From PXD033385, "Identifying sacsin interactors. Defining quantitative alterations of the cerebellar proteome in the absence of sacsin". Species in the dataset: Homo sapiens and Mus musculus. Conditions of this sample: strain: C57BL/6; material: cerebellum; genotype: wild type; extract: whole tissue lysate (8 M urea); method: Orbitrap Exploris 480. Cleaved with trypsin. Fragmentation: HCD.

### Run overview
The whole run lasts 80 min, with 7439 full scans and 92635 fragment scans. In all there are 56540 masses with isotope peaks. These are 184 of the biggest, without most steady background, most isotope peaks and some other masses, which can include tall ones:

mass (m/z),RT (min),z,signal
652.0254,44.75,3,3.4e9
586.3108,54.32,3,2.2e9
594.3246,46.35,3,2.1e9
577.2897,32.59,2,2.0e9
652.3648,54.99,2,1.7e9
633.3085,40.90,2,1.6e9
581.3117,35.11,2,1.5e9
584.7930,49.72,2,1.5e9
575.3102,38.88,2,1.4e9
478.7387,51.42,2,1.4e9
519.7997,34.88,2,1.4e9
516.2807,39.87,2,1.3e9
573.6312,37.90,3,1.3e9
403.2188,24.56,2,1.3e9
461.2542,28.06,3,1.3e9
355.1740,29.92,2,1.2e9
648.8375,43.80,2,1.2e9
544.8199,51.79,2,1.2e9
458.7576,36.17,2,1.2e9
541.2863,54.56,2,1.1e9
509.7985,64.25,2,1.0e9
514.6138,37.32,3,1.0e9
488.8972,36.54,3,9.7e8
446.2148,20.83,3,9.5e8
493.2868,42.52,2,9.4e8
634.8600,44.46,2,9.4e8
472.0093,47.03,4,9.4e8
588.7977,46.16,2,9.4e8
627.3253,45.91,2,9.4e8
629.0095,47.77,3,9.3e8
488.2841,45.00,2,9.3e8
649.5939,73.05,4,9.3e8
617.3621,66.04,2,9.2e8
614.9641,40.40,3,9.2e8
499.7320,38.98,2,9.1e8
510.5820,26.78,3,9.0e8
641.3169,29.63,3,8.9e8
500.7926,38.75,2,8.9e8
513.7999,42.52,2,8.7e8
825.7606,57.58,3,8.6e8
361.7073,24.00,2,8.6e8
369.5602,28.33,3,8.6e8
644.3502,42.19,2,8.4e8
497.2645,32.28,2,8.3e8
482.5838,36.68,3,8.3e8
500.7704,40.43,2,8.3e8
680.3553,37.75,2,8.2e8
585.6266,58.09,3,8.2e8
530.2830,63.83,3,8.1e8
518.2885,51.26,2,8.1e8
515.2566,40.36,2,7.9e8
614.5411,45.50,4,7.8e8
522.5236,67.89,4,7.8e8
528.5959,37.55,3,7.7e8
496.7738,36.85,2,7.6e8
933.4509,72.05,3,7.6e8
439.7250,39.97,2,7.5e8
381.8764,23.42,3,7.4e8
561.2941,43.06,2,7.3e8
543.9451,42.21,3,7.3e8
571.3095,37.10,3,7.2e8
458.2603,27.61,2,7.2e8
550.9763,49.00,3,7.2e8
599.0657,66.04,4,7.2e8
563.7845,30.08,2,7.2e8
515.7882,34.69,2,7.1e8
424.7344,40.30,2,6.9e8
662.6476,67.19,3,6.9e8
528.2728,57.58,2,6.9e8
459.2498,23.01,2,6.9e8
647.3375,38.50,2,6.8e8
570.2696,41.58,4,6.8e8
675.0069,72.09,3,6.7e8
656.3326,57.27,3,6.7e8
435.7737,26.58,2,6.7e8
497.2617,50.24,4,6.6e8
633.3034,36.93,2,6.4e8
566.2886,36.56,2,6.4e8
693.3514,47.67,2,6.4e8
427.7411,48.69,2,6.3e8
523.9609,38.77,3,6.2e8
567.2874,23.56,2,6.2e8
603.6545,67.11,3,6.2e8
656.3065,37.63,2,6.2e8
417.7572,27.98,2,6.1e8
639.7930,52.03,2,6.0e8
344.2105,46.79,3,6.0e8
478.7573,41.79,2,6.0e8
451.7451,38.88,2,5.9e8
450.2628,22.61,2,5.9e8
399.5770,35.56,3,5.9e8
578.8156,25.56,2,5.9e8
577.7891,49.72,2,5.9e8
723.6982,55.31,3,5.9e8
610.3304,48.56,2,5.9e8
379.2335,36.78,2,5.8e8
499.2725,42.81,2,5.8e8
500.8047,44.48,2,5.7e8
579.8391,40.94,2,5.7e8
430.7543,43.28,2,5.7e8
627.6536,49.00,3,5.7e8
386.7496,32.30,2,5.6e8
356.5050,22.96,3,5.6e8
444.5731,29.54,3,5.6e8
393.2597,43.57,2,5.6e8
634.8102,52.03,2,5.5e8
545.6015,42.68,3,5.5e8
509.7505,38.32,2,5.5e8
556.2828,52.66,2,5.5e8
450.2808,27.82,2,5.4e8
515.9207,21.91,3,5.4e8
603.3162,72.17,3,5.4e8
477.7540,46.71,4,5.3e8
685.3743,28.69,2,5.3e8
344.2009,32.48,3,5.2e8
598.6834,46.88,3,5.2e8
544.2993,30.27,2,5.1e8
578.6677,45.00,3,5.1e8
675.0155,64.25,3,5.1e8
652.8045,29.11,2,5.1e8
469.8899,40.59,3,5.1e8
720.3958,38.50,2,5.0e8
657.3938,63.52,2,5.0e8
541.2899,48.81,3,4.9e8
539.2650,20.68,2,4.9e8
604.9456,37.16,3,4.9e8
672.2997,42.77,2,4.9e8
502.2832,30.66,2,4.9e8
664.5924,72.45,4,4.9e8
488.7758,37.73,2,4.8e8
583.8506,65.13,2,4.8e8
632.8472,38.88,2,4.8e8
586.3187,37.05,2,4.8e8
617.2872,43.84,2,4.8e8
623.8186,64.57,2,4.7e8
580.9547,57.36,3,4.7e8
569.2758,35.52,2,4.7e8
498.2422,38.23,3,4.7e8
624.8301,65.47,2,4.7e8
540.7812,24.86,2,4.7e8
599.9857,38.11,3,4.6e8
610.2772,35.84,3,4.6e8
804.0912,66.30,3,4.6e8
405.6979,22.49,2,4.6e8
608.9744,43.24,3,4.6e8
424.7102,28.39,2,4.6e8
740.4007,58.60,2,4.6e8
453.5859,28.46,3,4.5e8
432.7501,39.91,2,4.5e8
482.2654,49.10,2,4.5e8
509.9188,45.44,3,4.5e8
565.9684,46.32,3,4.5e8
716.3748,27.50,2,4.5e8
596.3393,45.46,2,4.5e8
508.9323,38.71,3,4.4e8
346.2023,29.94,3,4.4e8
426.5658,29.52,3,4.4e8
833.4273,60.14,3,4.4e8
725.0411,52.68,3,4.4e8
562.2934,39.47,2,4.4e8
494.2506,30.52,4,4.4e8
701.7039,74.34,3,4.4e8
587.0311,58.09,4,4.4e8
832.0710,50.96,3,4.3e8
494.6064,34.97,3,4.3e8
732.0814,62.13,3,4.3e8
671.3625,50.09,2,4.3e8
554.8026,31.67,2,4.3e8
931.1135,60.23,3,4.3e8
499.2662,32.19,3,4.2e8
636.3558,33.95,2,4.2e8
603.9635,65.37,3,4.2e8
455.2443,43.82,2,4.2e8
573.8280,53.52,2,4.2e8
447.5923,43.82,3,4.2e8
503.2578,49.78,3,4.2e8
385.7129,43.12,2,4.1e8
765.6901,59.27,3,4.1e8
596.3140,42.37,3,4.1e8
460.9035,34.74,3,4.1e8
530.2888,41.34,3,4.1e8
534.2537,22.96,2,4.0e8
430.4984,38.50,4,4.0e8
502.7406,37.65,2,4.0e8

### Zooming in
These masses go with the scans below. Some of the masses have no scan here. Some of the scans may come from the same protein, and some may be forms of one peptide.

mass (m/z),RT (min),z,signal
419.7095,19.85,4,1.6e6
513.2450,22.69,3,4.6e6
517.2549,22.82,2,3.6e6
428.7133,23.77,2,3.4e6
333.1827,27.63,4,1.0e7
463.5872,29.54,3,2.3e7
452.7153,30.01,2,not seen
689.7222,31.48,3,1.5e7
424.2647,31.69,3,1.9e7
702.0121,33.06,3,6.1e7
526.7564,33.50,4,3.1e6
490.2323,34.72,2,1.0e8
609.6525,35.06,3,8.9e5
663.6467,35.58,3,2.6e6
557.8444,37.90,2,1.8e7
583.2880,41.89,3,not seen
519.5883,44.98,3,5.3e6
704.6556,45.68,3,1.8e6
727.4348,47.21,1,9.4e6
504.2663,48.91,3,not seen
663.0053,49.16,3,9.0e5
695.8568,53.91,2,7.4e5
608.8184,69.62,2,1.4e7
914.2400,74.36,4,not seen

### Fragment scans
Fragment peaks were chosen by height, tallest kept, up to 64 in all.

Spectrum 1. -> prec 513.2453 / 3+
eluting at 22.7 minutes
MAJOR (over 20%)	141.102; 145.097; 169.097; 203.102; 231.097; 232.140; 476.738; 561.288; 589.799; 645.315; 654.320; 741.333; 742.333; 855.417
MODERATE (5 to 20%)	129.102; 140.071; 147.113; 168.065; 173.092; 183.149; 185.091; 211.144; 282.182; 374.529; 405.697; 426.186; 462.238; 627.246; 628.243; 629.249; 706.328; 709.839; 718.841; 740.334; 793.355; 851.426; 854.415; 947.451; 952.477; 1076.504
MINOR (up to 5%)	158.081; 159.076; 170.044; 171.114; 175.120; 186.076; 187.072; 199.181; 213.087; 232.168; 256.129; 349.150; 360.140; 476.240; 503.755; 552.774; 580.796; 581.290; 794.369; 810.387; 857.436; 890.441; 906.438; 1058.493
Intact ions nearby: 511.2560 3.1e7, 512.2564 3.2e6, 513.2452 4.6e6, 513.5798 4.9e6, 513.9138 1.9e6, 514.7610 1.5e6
Peak annotations: y1 at 175.120, y2 at 232.140, y7 at 810.387, y7 2+ at 405.697, y8 2+ at 462.238, y10 2+ at 561.288, y11 2+ at 589.799, y12 2+ at 654.320, y13 2+ at 718.841, b2 at 231.097, b3 at 360.140, y6-NH3 at 706.328, y7-NH3 at 793.355, y8-NH3 at 906.438, y9-H2O 2+ at 503.755, y10-NH3 2+ at 552.774, y11-H2O 2+ at 580.796, y11-NH3 2+ at 581.290, y12-H2O 2+ at 645.315, y13-H2O 2+ at 709.839, b2-H2O at 213.087, a2 at 203.102, internal EG-CO at 159.076, internal EG at 187.072, internal GPT at 256.129
Possible peptides:
* TEEGPTLSYGRDGR	near certain, 99%
Source protein: Matrin-3 (Matr3, Q8K310)

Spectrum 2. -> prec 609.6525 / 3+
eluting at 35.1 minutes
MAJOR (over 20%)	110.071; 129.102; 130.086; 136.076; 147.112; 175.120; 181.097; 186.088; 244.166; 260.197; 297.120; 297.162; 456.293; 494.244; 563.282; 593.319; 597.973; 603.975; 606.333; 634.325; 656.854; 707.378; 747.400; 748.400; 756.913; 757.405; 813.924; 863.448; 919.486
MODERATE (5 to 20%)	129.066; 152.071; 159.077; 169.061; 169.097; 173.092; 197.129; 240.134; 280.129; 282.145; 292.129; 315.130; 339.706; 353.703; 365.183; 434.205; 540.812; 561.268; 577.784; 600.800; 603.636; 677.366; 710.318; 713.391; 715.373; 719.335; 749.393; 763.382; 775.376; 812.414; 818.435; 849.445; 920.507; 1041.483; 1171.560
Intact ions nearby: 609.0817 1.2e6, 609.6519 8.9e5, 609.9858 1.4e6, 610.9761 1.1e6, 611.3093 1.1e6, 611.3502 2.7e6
Peak annotations: y1 at 147.112, y2 at 260.197, y9 2+ at 540.812, y10 2+ at 606.333, y11 2+ at 656.854, y12 2+ at 707.378, y13 2+ at 756.913, y15 2+ at 849.445, b3 at 315.130, y1-H2O at 129.102, y1-NH3 at 130.086, y13-NH3 2+ at 748.400, b2-H2O at 169.061, b3-H2O at 297.120, b13-NH3 2+ at 719.335, b14-H2O 2+ at 775.376, a2 at 159.077, parent-NH3 3+ at 603.975, immonium H at 110.071
Possible peptides:
* EGQVTTMHRDDLALLK	near certain, 99%
Source protein: ATP-dependent RNA helicase SUPV3L1, mitochondrial (Supv3l1, Q80YD1)

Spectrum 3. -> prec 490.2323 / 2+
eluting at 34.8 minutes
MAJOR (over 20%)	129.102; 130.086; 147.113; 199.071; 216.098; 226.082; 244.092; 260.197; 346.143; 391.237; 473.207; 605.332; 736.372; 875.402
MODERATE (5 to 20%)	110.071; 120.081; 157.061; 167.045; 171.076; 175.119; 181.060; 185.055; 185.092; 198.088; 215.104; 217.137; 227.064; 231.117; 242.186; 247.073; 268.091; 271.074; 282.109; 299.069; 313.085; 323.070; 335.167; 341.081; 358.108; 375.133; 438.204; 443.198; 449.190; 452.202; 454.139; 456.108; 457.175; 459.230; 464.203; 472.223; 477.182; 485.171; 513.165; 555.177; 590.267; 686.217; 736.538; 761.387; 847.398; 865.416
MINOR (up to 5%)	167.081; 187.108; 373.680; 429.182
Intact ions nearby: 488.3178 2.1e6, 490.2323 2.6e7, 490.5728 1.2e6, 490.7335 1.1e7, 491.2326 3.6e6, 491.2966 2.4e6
Peak annotations: y1 at 147.113, y2 at 260.197, y3 at 391.237, y5 at 605.332, y6 at 736.372, y7 at 865.416, b2 at 244.092, b3 at 375.133, y1-H2O at 129.102, y1-NH3 at 130.086, y2-H2O at 242.186, y7-H2O at 847.398, b2-H2O at 226.082, b2-NH3 at 227.064, b3-NH3 at 358.108, a2 at 216.098, internal DV-CO at 187.108, internal DV at 215.104, internal VM at 231.117, internal MD at 247.073, internal MDV at 346.143, internal DVMI at 459.230, internal MDVM at 477.182
Possible peptides:
* NEMDVMIK	near certain, 99%
Source protein: Inositol monophosphatase 1 (Impa1, O55023)

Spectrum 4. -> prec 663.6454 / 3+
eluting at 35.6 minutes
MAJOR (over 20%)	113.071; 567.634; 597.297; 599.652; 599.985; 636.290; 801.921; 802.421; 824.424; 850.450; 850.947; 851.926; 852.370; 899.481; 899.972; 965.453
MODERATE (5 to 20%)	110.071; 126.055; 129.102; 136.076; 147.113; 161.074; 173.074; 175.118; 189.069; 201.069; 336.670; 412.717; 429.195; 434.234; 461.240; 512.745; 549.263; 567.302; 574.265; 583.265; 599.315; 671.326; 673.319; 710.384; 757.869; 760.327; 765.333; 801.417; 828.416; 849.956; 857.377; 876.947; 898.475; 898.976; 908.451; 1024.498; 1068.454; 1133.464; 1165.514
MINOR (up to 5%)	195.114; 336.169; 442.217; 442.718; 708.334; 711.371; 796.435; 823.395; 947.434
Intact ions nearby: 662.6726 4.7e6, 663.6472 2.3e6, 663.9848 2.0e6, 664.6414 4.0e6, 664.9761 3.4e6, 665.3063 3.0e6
Peak annotations: y1 at 175.118, y4 at 434.234, y5 at 549.263, y6 at 636.290, y7 at 765.333, y8 at 852.370, y9 at 965.453, y10 at 1068.454, y11 at 1165.514, y11 2+ at 583.265, b5 at 597.297, b6 at 710.384, b7 at 824.424, b7 2+ at 412.717, b8 2+ at 461.240, b9 at 1024.498, b9 2+ at 512.745, b16 2+ at 857.377, y9-H2O at 947.434, y11-H2O 2+ at 574.265
Possible peptides:
* LRDPDINPCLSESDASTR	near certain, 99%
Source protein: Coiled-coil-helix-coiled-coil-helix domain-containing protein 7 (Chchd7, Q8K2Q5)

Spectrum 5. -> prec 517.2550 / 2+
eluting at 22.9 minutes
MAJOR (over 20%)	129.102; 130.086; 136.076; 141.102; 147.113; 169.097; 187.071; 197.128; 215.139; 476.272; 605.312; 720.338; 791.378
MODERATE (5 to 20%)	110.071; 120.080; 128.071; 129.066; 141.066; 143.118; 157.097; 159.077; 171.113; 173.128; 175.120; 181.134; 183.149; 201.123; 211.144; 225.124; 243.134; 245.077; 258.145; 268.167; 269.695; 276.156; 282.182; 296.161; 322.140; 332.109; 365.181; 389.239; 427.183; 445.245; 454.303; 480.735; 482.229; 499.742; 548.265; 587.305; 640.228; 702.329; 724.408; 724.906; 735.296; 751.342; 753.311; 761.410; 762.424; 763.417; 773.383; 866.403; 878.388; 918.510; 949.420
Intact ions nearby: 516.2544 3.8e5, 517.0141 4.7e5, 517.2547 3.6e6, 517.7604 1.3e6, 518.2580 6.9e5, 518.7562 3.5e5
Peak annotations: y1 at 147.113, y2 at 276.156, y3 at 389.239, y4 at 476.272, y5 at 605.312, y6 at 720.338, y7 at 791.378, b2 at 243.134, y1-H2O at 129.102, y1-NH3 at 130.086, y2-H2O at 258.145, y5-H2O at 587.305, y6-H2O at 702.329, b2-H2O at 225.124, b3-H2O at 296.161, a2 at 215.139, internal AD-CO at 159.077, internal SL-CO at 173.128, internal AD at 187.071, internal SL at 201.123, internal DE at 245.077, internal DES at 332.109
Possible peptides:
* ELADESLEK	near certain, 99%
Source protein: Acetyl-coenzyme A synthetase, cytoplasmic (Acss2, Q9QXG4)

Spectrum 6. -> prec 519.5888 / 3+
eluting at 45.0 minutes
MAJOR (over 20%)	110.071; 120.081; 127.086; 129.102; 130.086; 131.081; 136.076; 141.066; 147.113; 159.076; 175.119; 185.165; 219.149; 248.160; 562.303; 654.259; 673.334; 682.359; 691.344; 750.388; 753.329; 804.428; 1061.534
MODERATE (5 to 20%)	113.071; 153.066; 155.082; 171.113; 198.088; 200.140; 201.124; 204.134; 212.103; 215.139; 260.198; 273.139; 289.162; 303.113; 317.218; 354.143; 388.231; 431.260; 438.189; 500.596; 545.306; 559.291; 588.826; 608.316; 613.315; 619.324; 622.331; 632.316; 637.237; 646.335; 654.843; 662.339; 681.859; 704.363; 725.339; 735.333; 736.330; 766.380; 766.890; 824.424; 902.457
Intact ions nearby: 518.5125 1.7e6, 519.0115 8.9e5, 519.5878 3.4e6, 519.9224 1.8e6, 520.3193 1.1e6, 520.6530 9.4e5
Peak annotations: y1 at 147.113, y2 at 260.198, y3 at 317.218, y4 at 431.260, y5 at 562.303, y6 at 691.344, y7 at 804.428, b3 at 438.189, b5 at 654.259, b6 at 753.329, y1-H2O at 129.102, y1-NH3 at 130.086, y6-H2O at 673.334, b5-NH3 at 637.237, a2 at 273.139, a6 at 725.339, internal MNG at 303.113, internal HTD at 354.143, immonium H at 110.071
Possible peptides:
* NWHTDVIEMNGIK	near certain, 99%
Source protein: Active breakpoint cluster region-related protein (Abr, Q5SSL4)

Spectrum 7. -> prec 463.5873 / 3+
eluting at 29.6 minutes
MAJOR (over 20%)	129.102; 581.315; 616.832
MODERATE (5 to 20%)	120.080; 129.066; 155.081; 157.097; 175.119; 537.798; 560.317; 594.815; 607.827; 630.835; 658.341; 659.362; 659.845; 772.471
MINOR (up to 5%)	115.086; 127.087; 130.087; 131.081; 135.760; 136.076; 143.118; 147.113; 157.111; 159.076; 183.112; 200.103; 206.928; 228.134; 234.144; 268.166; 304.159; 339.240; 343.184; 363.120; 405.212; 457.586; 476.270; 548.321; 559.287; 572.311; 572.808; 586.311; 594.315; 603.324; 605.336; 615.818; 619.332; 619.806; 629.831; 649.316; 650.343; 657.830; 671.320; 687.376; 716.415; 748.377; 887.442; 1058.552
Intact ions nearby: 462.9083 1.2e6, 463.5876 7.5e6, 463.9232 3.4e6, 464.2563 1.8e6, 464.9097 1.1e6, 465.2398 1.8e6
Peak annotations: y1 at 175.119, y2 at 304.159, y3 at 405.212, y5 at 619.332, y6 at 748.377, y9 2+ at 537.798, y10 2+ at 581.315, y11 2+ at 616.832, b2 at 157.097, b3 at 228.134, b12 2+ at 607.827, y10-H2O 2+ at 572.311, y10-NH3 2+ at 572.808, a2 at 129.102, parent-H2O 3+ at 457.586, internal AS-CO at 131.081, internal AS at 159.076
Possible peptides:
* GVASGLRETITER	near certain, 99%
Source protein: PI-PLC X domain-containing protein 3 (Plcxd3, Q8BLJ3)

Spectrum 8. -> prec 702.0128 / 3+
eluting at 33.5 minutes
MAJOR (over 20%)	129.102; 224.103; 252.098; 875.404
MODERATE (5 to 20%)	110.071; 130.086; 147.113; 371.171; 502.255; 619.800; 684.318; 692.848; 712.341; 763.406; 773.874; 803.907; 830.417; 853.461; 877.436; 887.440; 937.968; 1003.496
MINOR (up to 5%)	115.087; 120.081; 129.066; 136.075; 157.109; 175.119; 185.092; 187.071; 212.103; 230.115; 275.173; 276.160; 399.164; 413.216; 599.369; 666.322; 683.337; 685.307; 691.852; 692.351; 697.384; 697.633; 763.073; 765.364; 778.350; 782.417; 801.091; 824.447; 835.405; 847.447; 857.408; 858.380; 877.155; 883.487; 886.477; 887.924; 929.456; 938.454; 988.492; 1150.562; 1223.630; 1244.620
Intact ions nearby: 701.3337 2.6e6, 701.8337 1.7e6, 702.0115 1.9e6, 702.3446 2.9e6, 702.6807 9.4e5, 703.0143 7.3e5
Peak annotations: y1 at 147.113, y2 at 276.160, y3 at 413.216, y6 at 782.417, y10 at 1223.630, y12 2+ at 773.874, y13 2+ at 830.417, y14 2+ at 887.440, y15 2+ at 937.968, y16 2+ at 988.492, b2 at 129.066, b3 at 230.115, y1-H2O at 129.102, y1-NH3 at 130.086, y12-NH3 2+ at 765.364, y15-NH3 2+ at 929.456, b3-H2O at 212.103, immonium H at 110.071, immonium Y at 136.075
Possible peptides:
* GATTNIC[Carbamidomethyl]YNVLDRNVHEK	near certain, 99%
Source protein: Acetyl-coenzyme A synthetase, cytoplasmic (Acss2, Q9QXG4)

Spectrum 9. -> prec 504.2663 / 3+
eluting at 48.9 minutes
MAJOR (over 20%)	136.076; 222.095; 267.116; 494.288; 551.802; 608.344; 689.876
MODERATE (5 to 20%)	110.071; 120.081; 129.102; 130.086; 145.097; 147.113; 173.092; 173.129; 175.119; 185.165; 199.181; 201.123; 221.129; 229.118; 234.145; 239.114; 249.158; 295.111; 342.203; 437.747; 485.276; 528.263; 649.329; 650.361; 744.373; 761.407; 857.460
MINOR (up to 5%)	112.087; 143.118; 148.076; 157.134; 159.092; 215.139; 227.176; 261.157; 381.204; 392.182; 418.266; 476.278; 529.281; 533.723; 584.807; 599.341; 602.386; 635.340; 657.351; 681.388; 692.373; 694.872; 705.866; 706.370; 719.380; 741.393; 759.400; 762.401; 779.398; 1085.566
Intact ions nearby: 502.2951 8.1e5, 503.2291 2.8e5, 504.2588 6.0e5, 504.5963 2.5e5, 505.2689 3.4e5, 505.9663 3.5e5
Peak annotations: y1 at 175.119, y6 at 761.407, y6 2+ at 381.204, y7 2+ at 437.747, y8 2+ at 494.288, y9 2+ at 551.802, y10 2+ at 608.344, y11 2+ at 689.876, b2 at 295.111, y4-NH3 at 529.281, y6-NH3 at 744.373, y7-NH3 at 857.460, y9-NH3 at 1085.566, y10-H2O 2+ at 599.341, a2 at 267.116, internal LS-CO at 173.129, internal LL-CO at 199.181, internal LS at 201.123, internal LL at 227.176, internal LD at 229.118, internal LDL at 342.203, internal YLD at 392.182, immonium R-NH3 at 112.087, immonium Y at 136.076
Possible peptides:
* MYLDLLSQSQRR at M+1	near certain, 99%
Source protein: Regulator of G-protein signaling 8 (Rgs8, Q8BXT1)

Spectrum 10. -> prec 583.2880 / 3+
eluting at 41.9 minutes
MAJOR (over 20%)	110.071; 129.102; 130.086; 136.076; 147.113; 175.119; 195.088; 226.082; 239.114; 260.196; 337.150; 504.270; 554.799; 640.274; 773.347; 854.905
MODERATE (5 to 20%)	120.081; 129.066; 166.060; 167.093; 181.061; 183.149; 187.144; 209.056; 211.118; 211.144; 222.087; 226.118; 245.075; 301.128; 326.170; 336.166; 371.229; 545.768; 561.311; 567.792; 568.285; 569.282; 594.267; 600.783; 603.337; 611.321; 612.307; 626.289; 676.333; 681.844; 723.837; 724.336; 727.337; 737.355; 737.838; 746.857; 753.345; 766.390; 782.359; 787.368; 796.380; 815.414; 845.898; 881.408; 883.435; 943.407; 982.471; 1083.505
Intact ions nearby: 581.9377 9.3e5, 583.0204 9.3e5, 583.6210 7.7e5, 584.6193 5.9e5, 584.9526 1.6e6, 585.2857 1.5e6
Peak annotations: y1 at 175.119, y4 at 561.311, y5 at 676.333, y8 2+ at 554.799, y9 2+ at 612.307, b6 at 640.274, b7 at 753.345, b10 2+ at 594.267, b12 2+ at 737.838, b13 2+ at 787.368, y6-NH3 at 815.414, y10-NH3 2+ at 681.844, b3-H2O at 222.087, immonium Y at 136.076
Possible peptides:
* [Gln->pyro-Glu]-QGAERDLYRDTWVR	near certain, 99%
Source protein: Mitochondrial fission process protein 1 (Mtfp1, Q9CRB8)

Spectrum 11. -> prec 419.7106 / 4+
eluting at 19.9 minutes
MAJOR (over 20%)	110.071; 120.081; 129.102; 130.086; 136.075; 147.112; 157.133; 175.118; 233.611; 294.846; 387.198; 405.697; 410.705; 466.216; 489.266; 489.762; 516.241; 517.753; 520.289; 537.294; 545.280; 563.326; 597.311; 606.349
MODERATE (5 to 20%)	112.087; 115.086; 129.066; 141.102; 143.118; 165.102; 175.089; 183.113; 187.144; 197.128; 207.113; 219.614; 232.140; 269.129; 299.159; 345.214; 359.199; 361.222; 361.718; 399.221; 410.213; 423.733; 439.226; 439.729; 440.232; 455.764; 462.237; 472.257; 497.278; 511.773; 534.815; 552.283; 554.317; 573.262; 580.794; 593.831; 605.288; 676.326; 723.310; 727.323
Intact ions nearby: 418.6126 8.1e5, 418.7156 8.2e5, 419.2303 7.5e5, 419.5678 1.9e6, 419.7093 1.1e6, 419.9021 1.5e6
Against scan 1, this peptide measures about 138.10 Da heavier. Recurring here: scan 1's y1, y2, y7 2+ and y8 2+.
Peak annotations: y1 at 175.118, y2 at 232.140, y7 2+ at 405.697, y8 2+ at 462.237, y10 2+ at 552.283, y11 2+ at 580.794, b3 at 387.198, b4 at 516.241, b5 at 573.262, a3 at 359.199, immonium R-NH3 at 112.087, immonium Y at 136.075
Possible peptides:
* RTEEGPT[Dehydrated]LSYGRDGR	very likely, 85%
Source protein: Matrin-3 (Matr3, Q8K310)

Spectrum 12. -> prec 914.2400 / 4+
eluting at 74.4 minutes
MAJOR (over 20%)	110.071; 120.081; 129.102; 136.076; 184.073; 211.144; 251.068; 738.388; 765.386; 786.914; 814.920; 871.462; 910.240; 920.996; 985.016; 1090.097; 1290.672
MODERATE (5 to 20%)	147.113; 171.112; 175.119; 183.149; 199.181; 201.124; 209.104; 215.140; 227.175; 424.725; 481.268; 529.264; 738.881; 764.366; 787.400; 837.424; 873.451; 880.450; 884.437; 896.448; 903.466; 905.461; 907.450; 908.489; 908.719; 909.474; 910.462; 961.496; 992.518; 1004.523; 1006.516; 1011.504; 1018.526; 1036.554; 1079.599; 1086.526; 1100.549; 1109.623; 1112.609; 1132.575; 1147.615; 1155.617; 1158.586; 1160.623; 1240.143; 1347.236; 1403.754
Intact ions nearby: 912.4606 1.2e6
Peak annotations: y1 at 175.119, y14 2+ at 765.386, y15 2+ at 814.920, y16 2+ at 871.462, y17 2+ at 920.996, y18 2+ at 985.016, y20 2+ at 1090.097, y23 2+ at 1240.143, y24 2+ at 1290.672, y26 2+ at 1403.754, b2 at 209.104, b7 2+ at 424.725, b8 2+ at 481.268, b13 2+ at 738.388, b14 2+ at 786.914, b21 2+ at 1155.617, b32 3+ at 1160.623, internal PL-CO at 183.149, internal II-CO at 199.181, internal PL at 211.144, internal LT at 215.140, internal II at 227.175, immonium H at 110.071, immonium F at 120.081
Possible peptides:
* HAFEIIHLLTGENPLQVLVNAIINSGPREDSTR	very likely, 90%
Source protein: Small ribosomal subunit protein uS7 (Rps5, P97461)

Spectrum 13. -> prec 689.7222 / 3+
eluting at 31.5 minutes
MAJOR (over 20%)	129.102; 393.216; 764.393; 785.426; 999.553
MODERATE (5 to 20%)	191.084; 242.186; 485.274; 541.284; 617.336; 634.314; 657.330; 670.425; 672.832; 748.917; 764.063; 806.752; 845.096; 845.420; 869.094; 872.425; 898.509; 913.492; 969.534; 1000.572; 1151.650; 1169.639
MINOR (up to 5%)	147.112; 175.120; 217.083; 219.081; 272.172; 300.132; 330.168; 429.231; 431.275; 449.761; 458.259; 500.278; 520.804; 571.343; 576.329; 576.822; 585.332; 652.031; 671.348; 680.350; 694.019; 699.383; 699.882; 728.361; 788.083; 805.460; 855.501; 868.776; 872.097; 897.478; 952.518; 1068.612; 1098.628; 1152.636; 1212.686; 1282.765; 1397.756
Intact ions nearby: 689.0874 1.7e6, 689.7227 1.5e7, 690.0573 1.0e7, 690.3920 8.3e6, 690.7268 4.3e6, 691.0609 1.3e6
Peak annotations: y1 at 147.112, y3 at 431.275, y5 at 617.336, y7 at 785.426, y7 2+ at 393.216, y8 at 898.509, y8 2+ at 449.761, y9 at 999.553, y9 2+ at 500.278, y10 at 1098.628, y11 at 1212.686, y13 at 1397.756, y13 2+ at 699.383, y14 2+ at 748.917, y15 2+ at 805.460, y17 2+ at 913.492, y18 3+ at 652.031, b2 at 242.186, b4 at 458.259, b5 at 571.343, b6 at 670.425, b8 at 855.501, b9 at 969.534, b9 2+ at 485.274, b10 at 1068.612, b11 at 1169.639, b11 2+ at 585.332, y1-H2O at 129.102, y6-NH3 at 671.348, b9-NH3 at 952.518, b11-H2O at 1151.650, b11-NH3 at 1152.636, b11-H2O 2+ at 576.329, b11-NH3 2+ at 576.822, internal SE at 217.083, internal ANN at 300.132, internal SEL at 330.168, internal SELV at 429.231, y13 2+ 13C at 699.882
Possible peptides:
* LKSELVANNVTLPAGEQRK	near certain, 99%
Source protein: Lamina-associated polypeptide 2, isoforms beta/delta/epsilon/gamma (Tmpo, Q61029)

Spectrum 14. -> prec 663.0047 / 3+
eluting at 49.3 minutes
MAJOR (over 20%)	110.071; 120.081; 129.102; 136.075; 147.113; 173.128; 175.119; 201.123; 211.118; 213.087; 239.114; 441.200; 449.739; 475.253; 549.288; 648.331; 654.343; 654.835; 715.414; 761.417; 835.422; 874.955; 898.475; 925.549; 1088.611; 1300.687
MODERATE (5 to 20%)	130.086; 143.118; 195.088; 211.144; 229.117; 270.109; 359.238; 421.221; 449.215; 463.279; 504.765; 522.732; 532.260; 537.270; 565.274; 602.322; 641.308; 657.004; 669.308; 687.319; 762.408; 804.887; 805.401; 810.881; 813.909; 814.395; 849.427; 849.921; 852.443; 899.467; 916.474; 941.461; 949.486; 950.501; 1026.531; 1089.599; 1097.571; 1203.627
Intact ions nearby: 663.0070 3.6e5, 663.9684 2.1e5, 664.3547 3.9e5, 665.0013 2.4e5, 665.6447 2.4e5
Peak annotations: y1 at 175.119, y3 at 359.238, y5 at 602.322, y6 at 715.414, y8 at 925.549, y8 2+ at 463.279, y9 at 1088.611, y10 at 1203.627, y11 at 1300.687, y15 2+ at 874.955, b2 at 239.114, b6 at 687.319, y16-H2O 2+ at 916.474, b5-H2O at 532.260, b6-H2O at 669.308, b8-H2O 2+ at 441.200, b9-H2O 2+ at 522.732, a2 at 211.118, parent-H2O 3+ at 657.004, internal PL at 211.144, internal PD at 213.087, internal PVDH at 449.215, immonium H at 110.071, immonium Y at 136.075
Possible peptides:
* HTPVDHPDYPLLQDALR	near certain, 99%
Source protein: Active breakpoint cluster region-related protein (Abr, Q5SSL4)

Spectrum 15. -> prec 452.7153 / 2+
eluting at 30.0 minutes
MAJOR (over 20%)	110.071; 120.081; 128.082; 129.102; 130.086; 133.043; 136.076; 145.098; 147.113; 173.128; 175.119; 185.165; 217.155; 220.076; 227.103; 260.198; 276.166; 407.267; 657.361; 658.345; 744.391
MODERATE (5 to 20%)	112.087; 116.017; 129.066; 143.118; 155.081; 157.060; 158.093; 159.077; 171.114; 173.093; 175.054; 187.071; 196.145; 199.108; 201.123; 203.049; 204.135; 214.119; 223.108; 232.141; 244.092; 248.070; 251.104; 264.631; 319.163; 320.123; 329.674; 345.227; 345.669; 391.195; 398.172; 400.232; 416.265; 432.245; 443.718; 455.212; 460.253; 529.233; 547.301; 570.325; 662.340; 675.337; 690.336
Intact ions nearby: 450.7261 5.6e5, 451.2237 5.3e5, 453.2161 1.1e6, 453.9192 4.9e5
Peak annotations: y1 at 147.113, y2 at 260.198, y3 at 407.267, y4 at 570.325, y5 at 657.361, y6 at 744.391, b2 at 248.070, y1-H2O at 129.102, y1-NH3 at 130.086, a1 at 133.043, a2 at 220.076, internal SYF at 398.172, immonium F at 120.081, immonium Y at 136.076
Possible peptides:
* C[Carbamidomethyl]SSYFLK	near certain, 99%
Source protein: Coiled-coil-helix-coiled-coil-helix domain-containing protein 7 (Chchd7, Q8K2Q5)

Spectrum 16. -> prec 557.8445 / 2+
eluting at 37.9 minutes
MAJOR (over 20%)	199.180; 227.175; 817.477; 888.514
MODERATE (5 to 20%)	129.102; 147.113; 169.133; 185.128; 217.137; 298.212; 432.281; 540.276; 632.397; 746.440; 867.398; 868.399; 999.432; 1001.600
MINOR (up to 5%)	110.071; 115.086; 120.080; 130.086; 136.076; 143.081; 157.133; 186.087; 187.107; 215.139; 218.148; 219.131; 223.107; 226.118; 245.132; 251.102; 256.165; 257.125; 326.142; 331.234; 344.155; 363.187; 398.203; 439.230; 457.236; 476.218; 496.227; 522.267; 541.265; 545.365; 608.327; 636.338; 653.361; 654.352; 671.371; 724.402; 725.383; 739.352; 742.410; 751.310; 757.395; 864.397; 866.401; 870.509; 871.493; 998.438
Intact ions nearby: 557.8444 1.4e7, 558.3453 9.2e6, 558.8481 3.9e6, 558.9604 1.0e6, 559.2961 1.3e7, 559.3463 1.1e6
Peak annotations: y1 at 147.113, y2 at 218.148, y3 at 331.234, y4 at 432.281, y5 at 545.365, y6 at 632.397, y7 at 746.440, y8 at 817.477, y9 at 888.514, y10 at 1001.600, b2 at 227.175, b3 at 298.212, y1-H2O at 129.102, y1-NH3 at 130.086, y9-H2O at 870.509, y9-NH3 at 871.493, a2 at 199.180, internal AA-CO at 115.086, internal AA at 143.081, internal IA-CO at 157.133, internal IA at 185.128, internal AN at 186.087, internal IT at 215.139, internal IAA at 256.165, internal AAN at 257.125, internal AANS at 344.155
Possible peptides:
* IIAANSITLAK	near certain, 99%
Source protein: Inositol monophosphatase 1 (Impa1, O55023)

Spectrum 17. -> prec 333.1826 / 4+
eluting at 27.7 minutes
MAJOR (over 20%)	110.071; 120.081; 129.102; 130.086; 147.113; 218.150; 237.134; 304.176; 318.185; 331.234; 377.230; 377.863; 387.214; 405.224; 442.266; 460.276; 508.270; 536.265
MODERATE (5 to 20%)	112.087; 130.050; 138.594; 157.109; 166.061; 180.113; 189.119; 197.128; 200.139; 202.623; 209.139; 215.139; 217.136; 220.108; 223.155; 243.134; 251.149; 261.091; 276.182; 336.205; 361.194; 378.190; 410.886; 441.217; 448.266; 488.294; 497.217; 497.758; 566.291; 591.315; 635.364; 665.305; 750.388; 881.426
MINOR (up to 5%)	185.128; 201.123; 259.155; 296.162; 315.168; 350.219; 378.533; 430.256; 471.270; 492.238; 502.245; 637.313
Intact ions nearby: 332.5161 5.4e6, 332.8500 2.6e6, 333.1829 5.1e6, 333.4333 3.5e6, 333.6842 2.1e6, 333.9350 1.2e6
Peak annotations: y1 at 147.113, y4 at 488.294, y5 at 635.364, y5 2+ at 318.185, y6 at 750.388, y7 at 881.426, y7 2+ at 441.217, y8 2+ at 497.758, y9 2+ at 566.291, y9 3+ at 377.863, y10 3+ at 410.886, b3 at 336.205, y1-H2O at 129.102, y1-NH3 at 130.086, y4-NH3 at 471.270, internal VHI at 350.219, internal HIMD at 497.217, immonium H at 110.071, immonium R-NH3 at 112.087, immonium F at 120.081
Possible peptides:
* VVHIMDFQRGK	near certain, 99%
Source protein: Matrin-3 (Matr3, Q8K310)
Apparently also in the isolation window: RFTMELAK (3+, m/z 332.52): y2 at 218.150, b2 at 304.176, y3 at 331.234, b3 at 405.224, y4 at 460.276, b4 at 536.265, y5 at 591.315, b5 at 665.305

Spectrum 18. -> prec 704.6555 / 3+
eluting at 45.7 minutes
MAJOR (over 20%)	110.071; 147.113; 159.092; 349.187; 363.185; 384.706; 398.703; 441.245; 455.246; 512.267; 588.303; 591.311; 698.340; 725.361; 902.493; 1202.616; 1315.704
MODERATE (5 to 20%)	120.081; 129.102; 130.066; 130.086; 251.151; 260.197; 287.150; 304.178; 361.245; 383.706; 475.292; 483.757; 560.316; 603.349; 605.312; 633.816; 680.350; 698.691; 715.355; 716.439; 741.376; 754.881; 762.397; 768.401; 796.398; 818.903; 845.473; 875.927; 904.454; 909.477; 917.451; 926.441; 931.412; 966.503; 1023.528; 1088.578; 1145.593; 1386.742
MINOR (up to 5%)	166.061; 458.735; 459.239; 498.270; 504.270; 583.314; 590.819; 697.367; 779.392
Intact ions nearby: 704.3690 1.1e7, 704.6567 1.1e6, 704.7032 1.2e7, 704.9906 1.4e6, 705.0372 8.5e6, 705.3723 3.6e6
Peak annotations: no assignments
Possible peptides: none found

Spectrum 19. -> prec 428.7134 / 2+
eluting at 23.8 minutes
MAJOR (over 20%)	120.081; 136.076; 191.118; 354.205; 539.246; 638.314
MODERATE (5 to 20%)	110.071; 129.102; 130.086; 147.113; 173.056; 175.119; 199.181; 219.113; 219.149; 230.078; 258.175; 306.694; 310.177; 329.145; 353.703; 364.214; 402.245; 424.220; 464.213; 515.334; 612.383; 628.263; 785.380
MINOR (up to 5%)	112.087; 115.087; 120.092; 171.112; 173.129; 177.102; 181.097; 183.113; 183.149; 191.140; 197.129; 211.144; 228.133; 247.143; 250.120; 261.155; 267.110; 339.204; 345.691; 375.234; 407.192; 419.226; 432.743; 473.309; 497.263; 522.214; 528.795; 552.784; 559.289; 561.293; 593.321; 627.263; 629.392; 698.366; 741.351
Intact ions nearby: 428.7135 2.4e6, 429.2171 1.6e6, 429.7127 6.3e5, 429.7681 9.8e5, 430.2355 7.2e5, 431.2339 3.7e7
Peak annotations: y1 at 147.113, y2 at 310.177, y3 at 424.220, y4 at 539.246, y5 at 638.314, y6 at 785.380, b2 at 219.113, y1-H2O at 129.102, y1-NH3 at 130.086, y3-NH3 at 407.192, y4-NH3 at 522.214, a2 at 191.118, internal FV-CO at 219.149, internal DN at 230.078, internal FV at 247.143, internal VDN at 329.145, immonium F at 120.081, immonium Y at 136.076
Possible peptides:
* AFVDNYK	near certain, 99%
Source protein: Active breakpoint cluster region-related protein (Abr, Q5SSL4)

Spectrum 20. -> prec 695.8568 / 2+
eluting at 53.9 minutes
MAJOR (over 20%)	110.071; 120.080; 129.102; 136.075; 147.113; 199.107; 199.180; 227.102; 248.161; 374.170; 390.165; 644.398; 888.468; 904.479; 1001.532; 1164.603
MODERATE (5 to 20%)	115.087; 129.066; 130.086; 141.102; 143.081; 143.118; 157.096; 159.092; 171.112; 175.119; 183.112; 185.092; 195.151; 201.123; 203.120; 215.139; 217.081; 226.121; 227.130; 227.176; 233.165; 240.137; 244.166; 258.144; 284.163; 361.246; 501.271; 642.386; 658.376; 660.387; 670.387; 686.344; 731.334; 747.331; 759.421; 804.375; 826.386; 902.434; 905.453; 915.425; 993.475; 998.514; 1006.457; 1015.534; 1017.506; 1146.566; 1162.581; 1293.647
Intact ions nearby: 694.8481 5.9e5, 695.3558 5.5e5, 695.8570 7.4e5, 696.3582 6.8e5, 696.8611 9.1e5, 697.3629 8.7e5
Peak annotations: no assignments
Possible peptides: unassigned

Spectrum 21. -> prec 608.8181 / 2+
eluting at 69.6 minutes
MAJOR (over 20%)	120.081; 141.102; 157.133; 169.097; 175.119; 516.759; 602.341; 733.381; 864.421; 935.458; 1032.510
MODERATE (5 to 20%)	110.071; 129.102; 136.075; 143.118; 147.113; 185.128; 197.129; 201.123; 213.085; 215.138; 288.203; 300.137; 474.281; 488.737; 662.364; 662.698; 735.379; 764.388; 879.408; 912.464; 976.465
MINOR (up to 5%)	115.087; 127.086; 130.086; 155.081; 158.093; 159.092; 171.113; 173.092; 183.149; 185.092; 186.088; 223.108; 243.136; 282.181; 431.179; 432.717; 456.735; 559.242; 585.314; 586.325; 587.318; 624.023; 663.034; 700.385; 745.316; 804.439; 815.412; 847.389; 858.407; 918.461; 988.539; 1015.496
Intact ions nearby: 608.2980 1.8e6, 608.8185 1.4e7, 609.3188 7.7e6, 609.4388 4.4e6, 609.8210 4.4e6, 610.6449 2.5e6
Peak annotations: y1 at 175.119, y2 at 288.203, y3 at 474.281, y4 at 602.341, y5 at 733.381, y6 at 864.421, y6 2+ at 432.717, y7 at 935.458, y8 at 1032.510, y8 2+ at 516.759, b2 at 185.128, b3 at 282.181, y1-NH3 at 158.093, y4-NH3 at 585.314, y6-NH3 at 847.389, a2 at 157.133, internal PA-CO at 141.102, internal PA at 169.097, internal PAM at 300.137, internal PAMM at 431.179, internal PAMMQW at 745.316, immonium W at 159.092
Possible peptides:
* ALPAMMQWIR	near certain, 99%
Source protein: PI-PLC X domain-containing protein 3 (Plcxd3, Q8BLJ3)

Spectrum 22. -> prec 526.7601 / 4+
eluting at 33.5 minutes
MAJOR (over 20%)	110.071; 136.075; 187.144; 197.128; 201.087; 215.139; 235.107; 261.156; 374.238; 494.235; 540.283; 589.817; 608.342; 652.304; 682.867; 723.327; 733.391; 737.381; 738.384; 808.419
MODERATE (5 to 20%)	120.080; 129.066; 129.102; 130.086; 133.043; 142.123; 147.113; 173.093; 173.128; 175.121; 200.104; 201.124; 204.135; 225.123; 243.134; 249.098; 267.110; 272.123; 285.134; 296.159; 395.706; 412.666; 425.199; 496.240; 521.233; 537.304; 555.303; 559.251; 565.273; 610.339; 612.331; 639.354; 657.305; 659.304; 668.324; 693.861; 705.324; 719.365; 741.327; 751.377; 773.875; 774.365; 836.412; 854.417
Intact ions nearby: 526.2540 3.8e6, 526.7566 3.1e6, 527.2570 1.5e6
The same neutral mass as scan 8, in a different charge state and at about the same time. Recurring here: that scan's b2, y1 and y12 2+.
Peak annotations: y1 at 147.113, y9 2+ at 555.303, y10 2+ at 612.331, y11 2+ at 693.861, y12 2+ at 773.875, b2 at 129.066, y1-H2O at 129.102, y1-NH3 at 130.086, b6-H2O at 540.283, immonium H at 110.071, immonium C(cam) at 133.043, immonium Y at 136.075
Possible peptides:
* GATTNIC[Carbamidomethyl]YNVLDRNVHEK	very likely, 90%
Source protein: Acetyl-coenzyme A synthetase, cytoplasmic (Acss2, Q9QXG4)
Apparently also in the isolation window: EIAEAYLGGK (2+, m/z 525.78): y2 at 204.135, b2 at 243.134, y3 at 261.156, y4 at 374.238, y5 at 537.304, y6 at 608.342, y7 at 737.381, y8 at 808.419

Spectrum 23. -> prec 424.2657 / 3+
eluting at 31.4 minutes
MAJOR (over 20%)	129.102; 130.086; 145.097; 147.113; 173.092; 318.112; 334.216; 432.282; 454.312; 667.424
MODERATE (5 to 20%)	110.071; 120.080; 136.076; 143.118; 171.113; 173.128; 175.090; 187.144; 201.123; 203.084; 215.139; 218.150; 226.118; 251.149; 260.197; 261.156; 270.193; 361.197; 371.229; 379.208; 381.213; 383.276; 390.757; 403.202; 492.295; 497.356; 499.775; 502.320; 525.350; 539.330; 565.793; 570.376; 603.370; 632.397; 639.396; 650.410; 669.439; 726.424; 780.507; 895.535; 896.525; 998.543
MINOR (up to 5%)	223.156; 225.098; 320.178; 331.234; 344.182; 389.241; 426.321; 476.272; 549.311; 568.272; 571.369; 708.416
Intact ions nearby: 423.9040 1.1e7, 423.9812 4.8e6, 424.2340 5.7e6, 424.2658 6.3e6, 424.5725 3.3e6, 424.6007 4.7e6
Compared with scan 16, the neutral mass is about 156.10 Da heavier. Shared peaks include scan 16's y1, y2, y3, y4 and y6. Moved by the same mass: scan 16's b2 to 383.276 (b3 here), b3 to 454.312 (b4 here).
Peak annotations: y1 at 147.113, y2 at 218.150, y3 at 331.234, y4 at 432.282, y6 at 632.397, b2 at 270.193, b3 at 383.276, b4 at 454.312, b5 at 525.350, b6 at 639.396, b7 at 726.424, y1-H2O at 129.102, y1-NH3 at 130.086, y2-NH3 at 201.123, y10-H2O 2+ at 492.295, b7-H2O at 708.416, a4 at 426.321, a5 at 497.356
Possible peptides:
* RIIAANSITLAK	near certain, 99%
Source protein: Inositol monophosphatase 1 (Impa1, O55023)
Apparently also in the isolation window: LSHETVTIELK (3+, m/z 423.90): y2 at 260.197, y3 at 389.241, y4 at 502.320, b5 at 568.272, y5 at 603.370

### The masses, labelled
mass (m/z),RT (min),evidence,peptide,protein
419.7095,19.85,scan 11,RTEEGPT[Dehydrated]LSYGRDGR,Matr3
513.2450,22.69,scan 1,TEEGPTLSYGRDGR,Matr3
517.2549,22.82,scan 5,ELADESLEK,Acss2
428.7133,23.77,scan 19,AFVDNYK,Abr
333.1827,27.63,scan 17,VVHIMDFQRGK,Matr3
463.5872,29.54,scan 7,GVASGLRETITER,Plcxd3
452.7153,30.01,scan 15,C[Carbamidomethyl]SSYFLK,Chchd7
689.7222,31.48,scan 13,LKSELVANNVTLPAGEQRK,Tmpo
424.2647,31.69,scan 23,RIIAANSITLAK,Impa1
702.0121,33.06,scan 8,GATTNIC[Carbamidomethyl]YNVLDRNVHEK,Acss2
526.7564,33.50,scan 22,GATTNIC[Carbamidomethyl]YNVLDRNVHEK,Acss2
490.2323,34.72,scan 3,NEMDVMIK,Impa1
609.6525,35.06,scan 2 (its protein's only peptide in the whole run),EGQVTTMHRDDLALLK,Supv3l1 (rests on one peptide)
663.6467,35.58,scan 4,LRDPDINPCLSESDASTR,Chchd7
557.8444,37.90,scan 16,IIAANSITLAK,Impa1
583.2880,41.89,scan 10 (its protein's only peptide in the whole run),[Gln->pyro-Glu]-QGAERDLYRDTWVR,Mtfp1 (rests on one peptide)
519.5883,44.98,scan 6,NWHTDVIEMNGIK,Abr
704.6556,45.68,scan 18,unknown,-
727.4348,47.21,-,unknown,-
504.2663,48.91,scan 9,MYLDLLSQSQRR at M+1,Rgs8
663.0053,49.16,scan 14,HTPVDHPDYPLLQDALR,Abr
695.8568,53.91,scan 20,unknown,-
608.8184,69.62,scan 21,ALPAMMQWIR,Plcxd3
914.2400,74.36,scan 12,HAFEIIHLLTGENPLQVLVNAIINSGPREDSTR,Rps5

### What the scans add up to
- Scans 1, 11 and 17: 3 peptides of Matrin-3 (Matr3, Q8K310). These scans cover residues 149-163 and 399-409 of its 846 residues.
- Scans 3, 16 and 23: 3 peptides of Inositol monophosphatase 1 (Impa1, O55023). These scans cover residues 29-36 and 249-260 of its 277 residues.
- Scans 4 and 15: 2 peptides of Coiled-coil-helix-coiled-coil-helix domain-containing protein 7 (Chchd7, Q8K2Q5). These scans cover residues 8-25 and 37-43 of its 85 residues.
- Scans 5, 8 and 22: 2 peptides of Acetyl-coenzyme A synthetase, cytoplasmic (Acss2, Q9QXG4). These scans cover residues 98-115 and 228-236 of its 701 residues.
- Scans 6, 14 and 19: 3 peptides of Active breakpoint cluster region-related protein (Abr, Q5SSL4). These scans cover residues 186-192, 256-272 and 607-619 of its 859 residues.
- Scans 7 and 21: 2 peptides of PI-PLC X domain-containing protein 3 (Plcxd3, Q8BLJ3). These scans cover residues 259-281 of its 321 residues.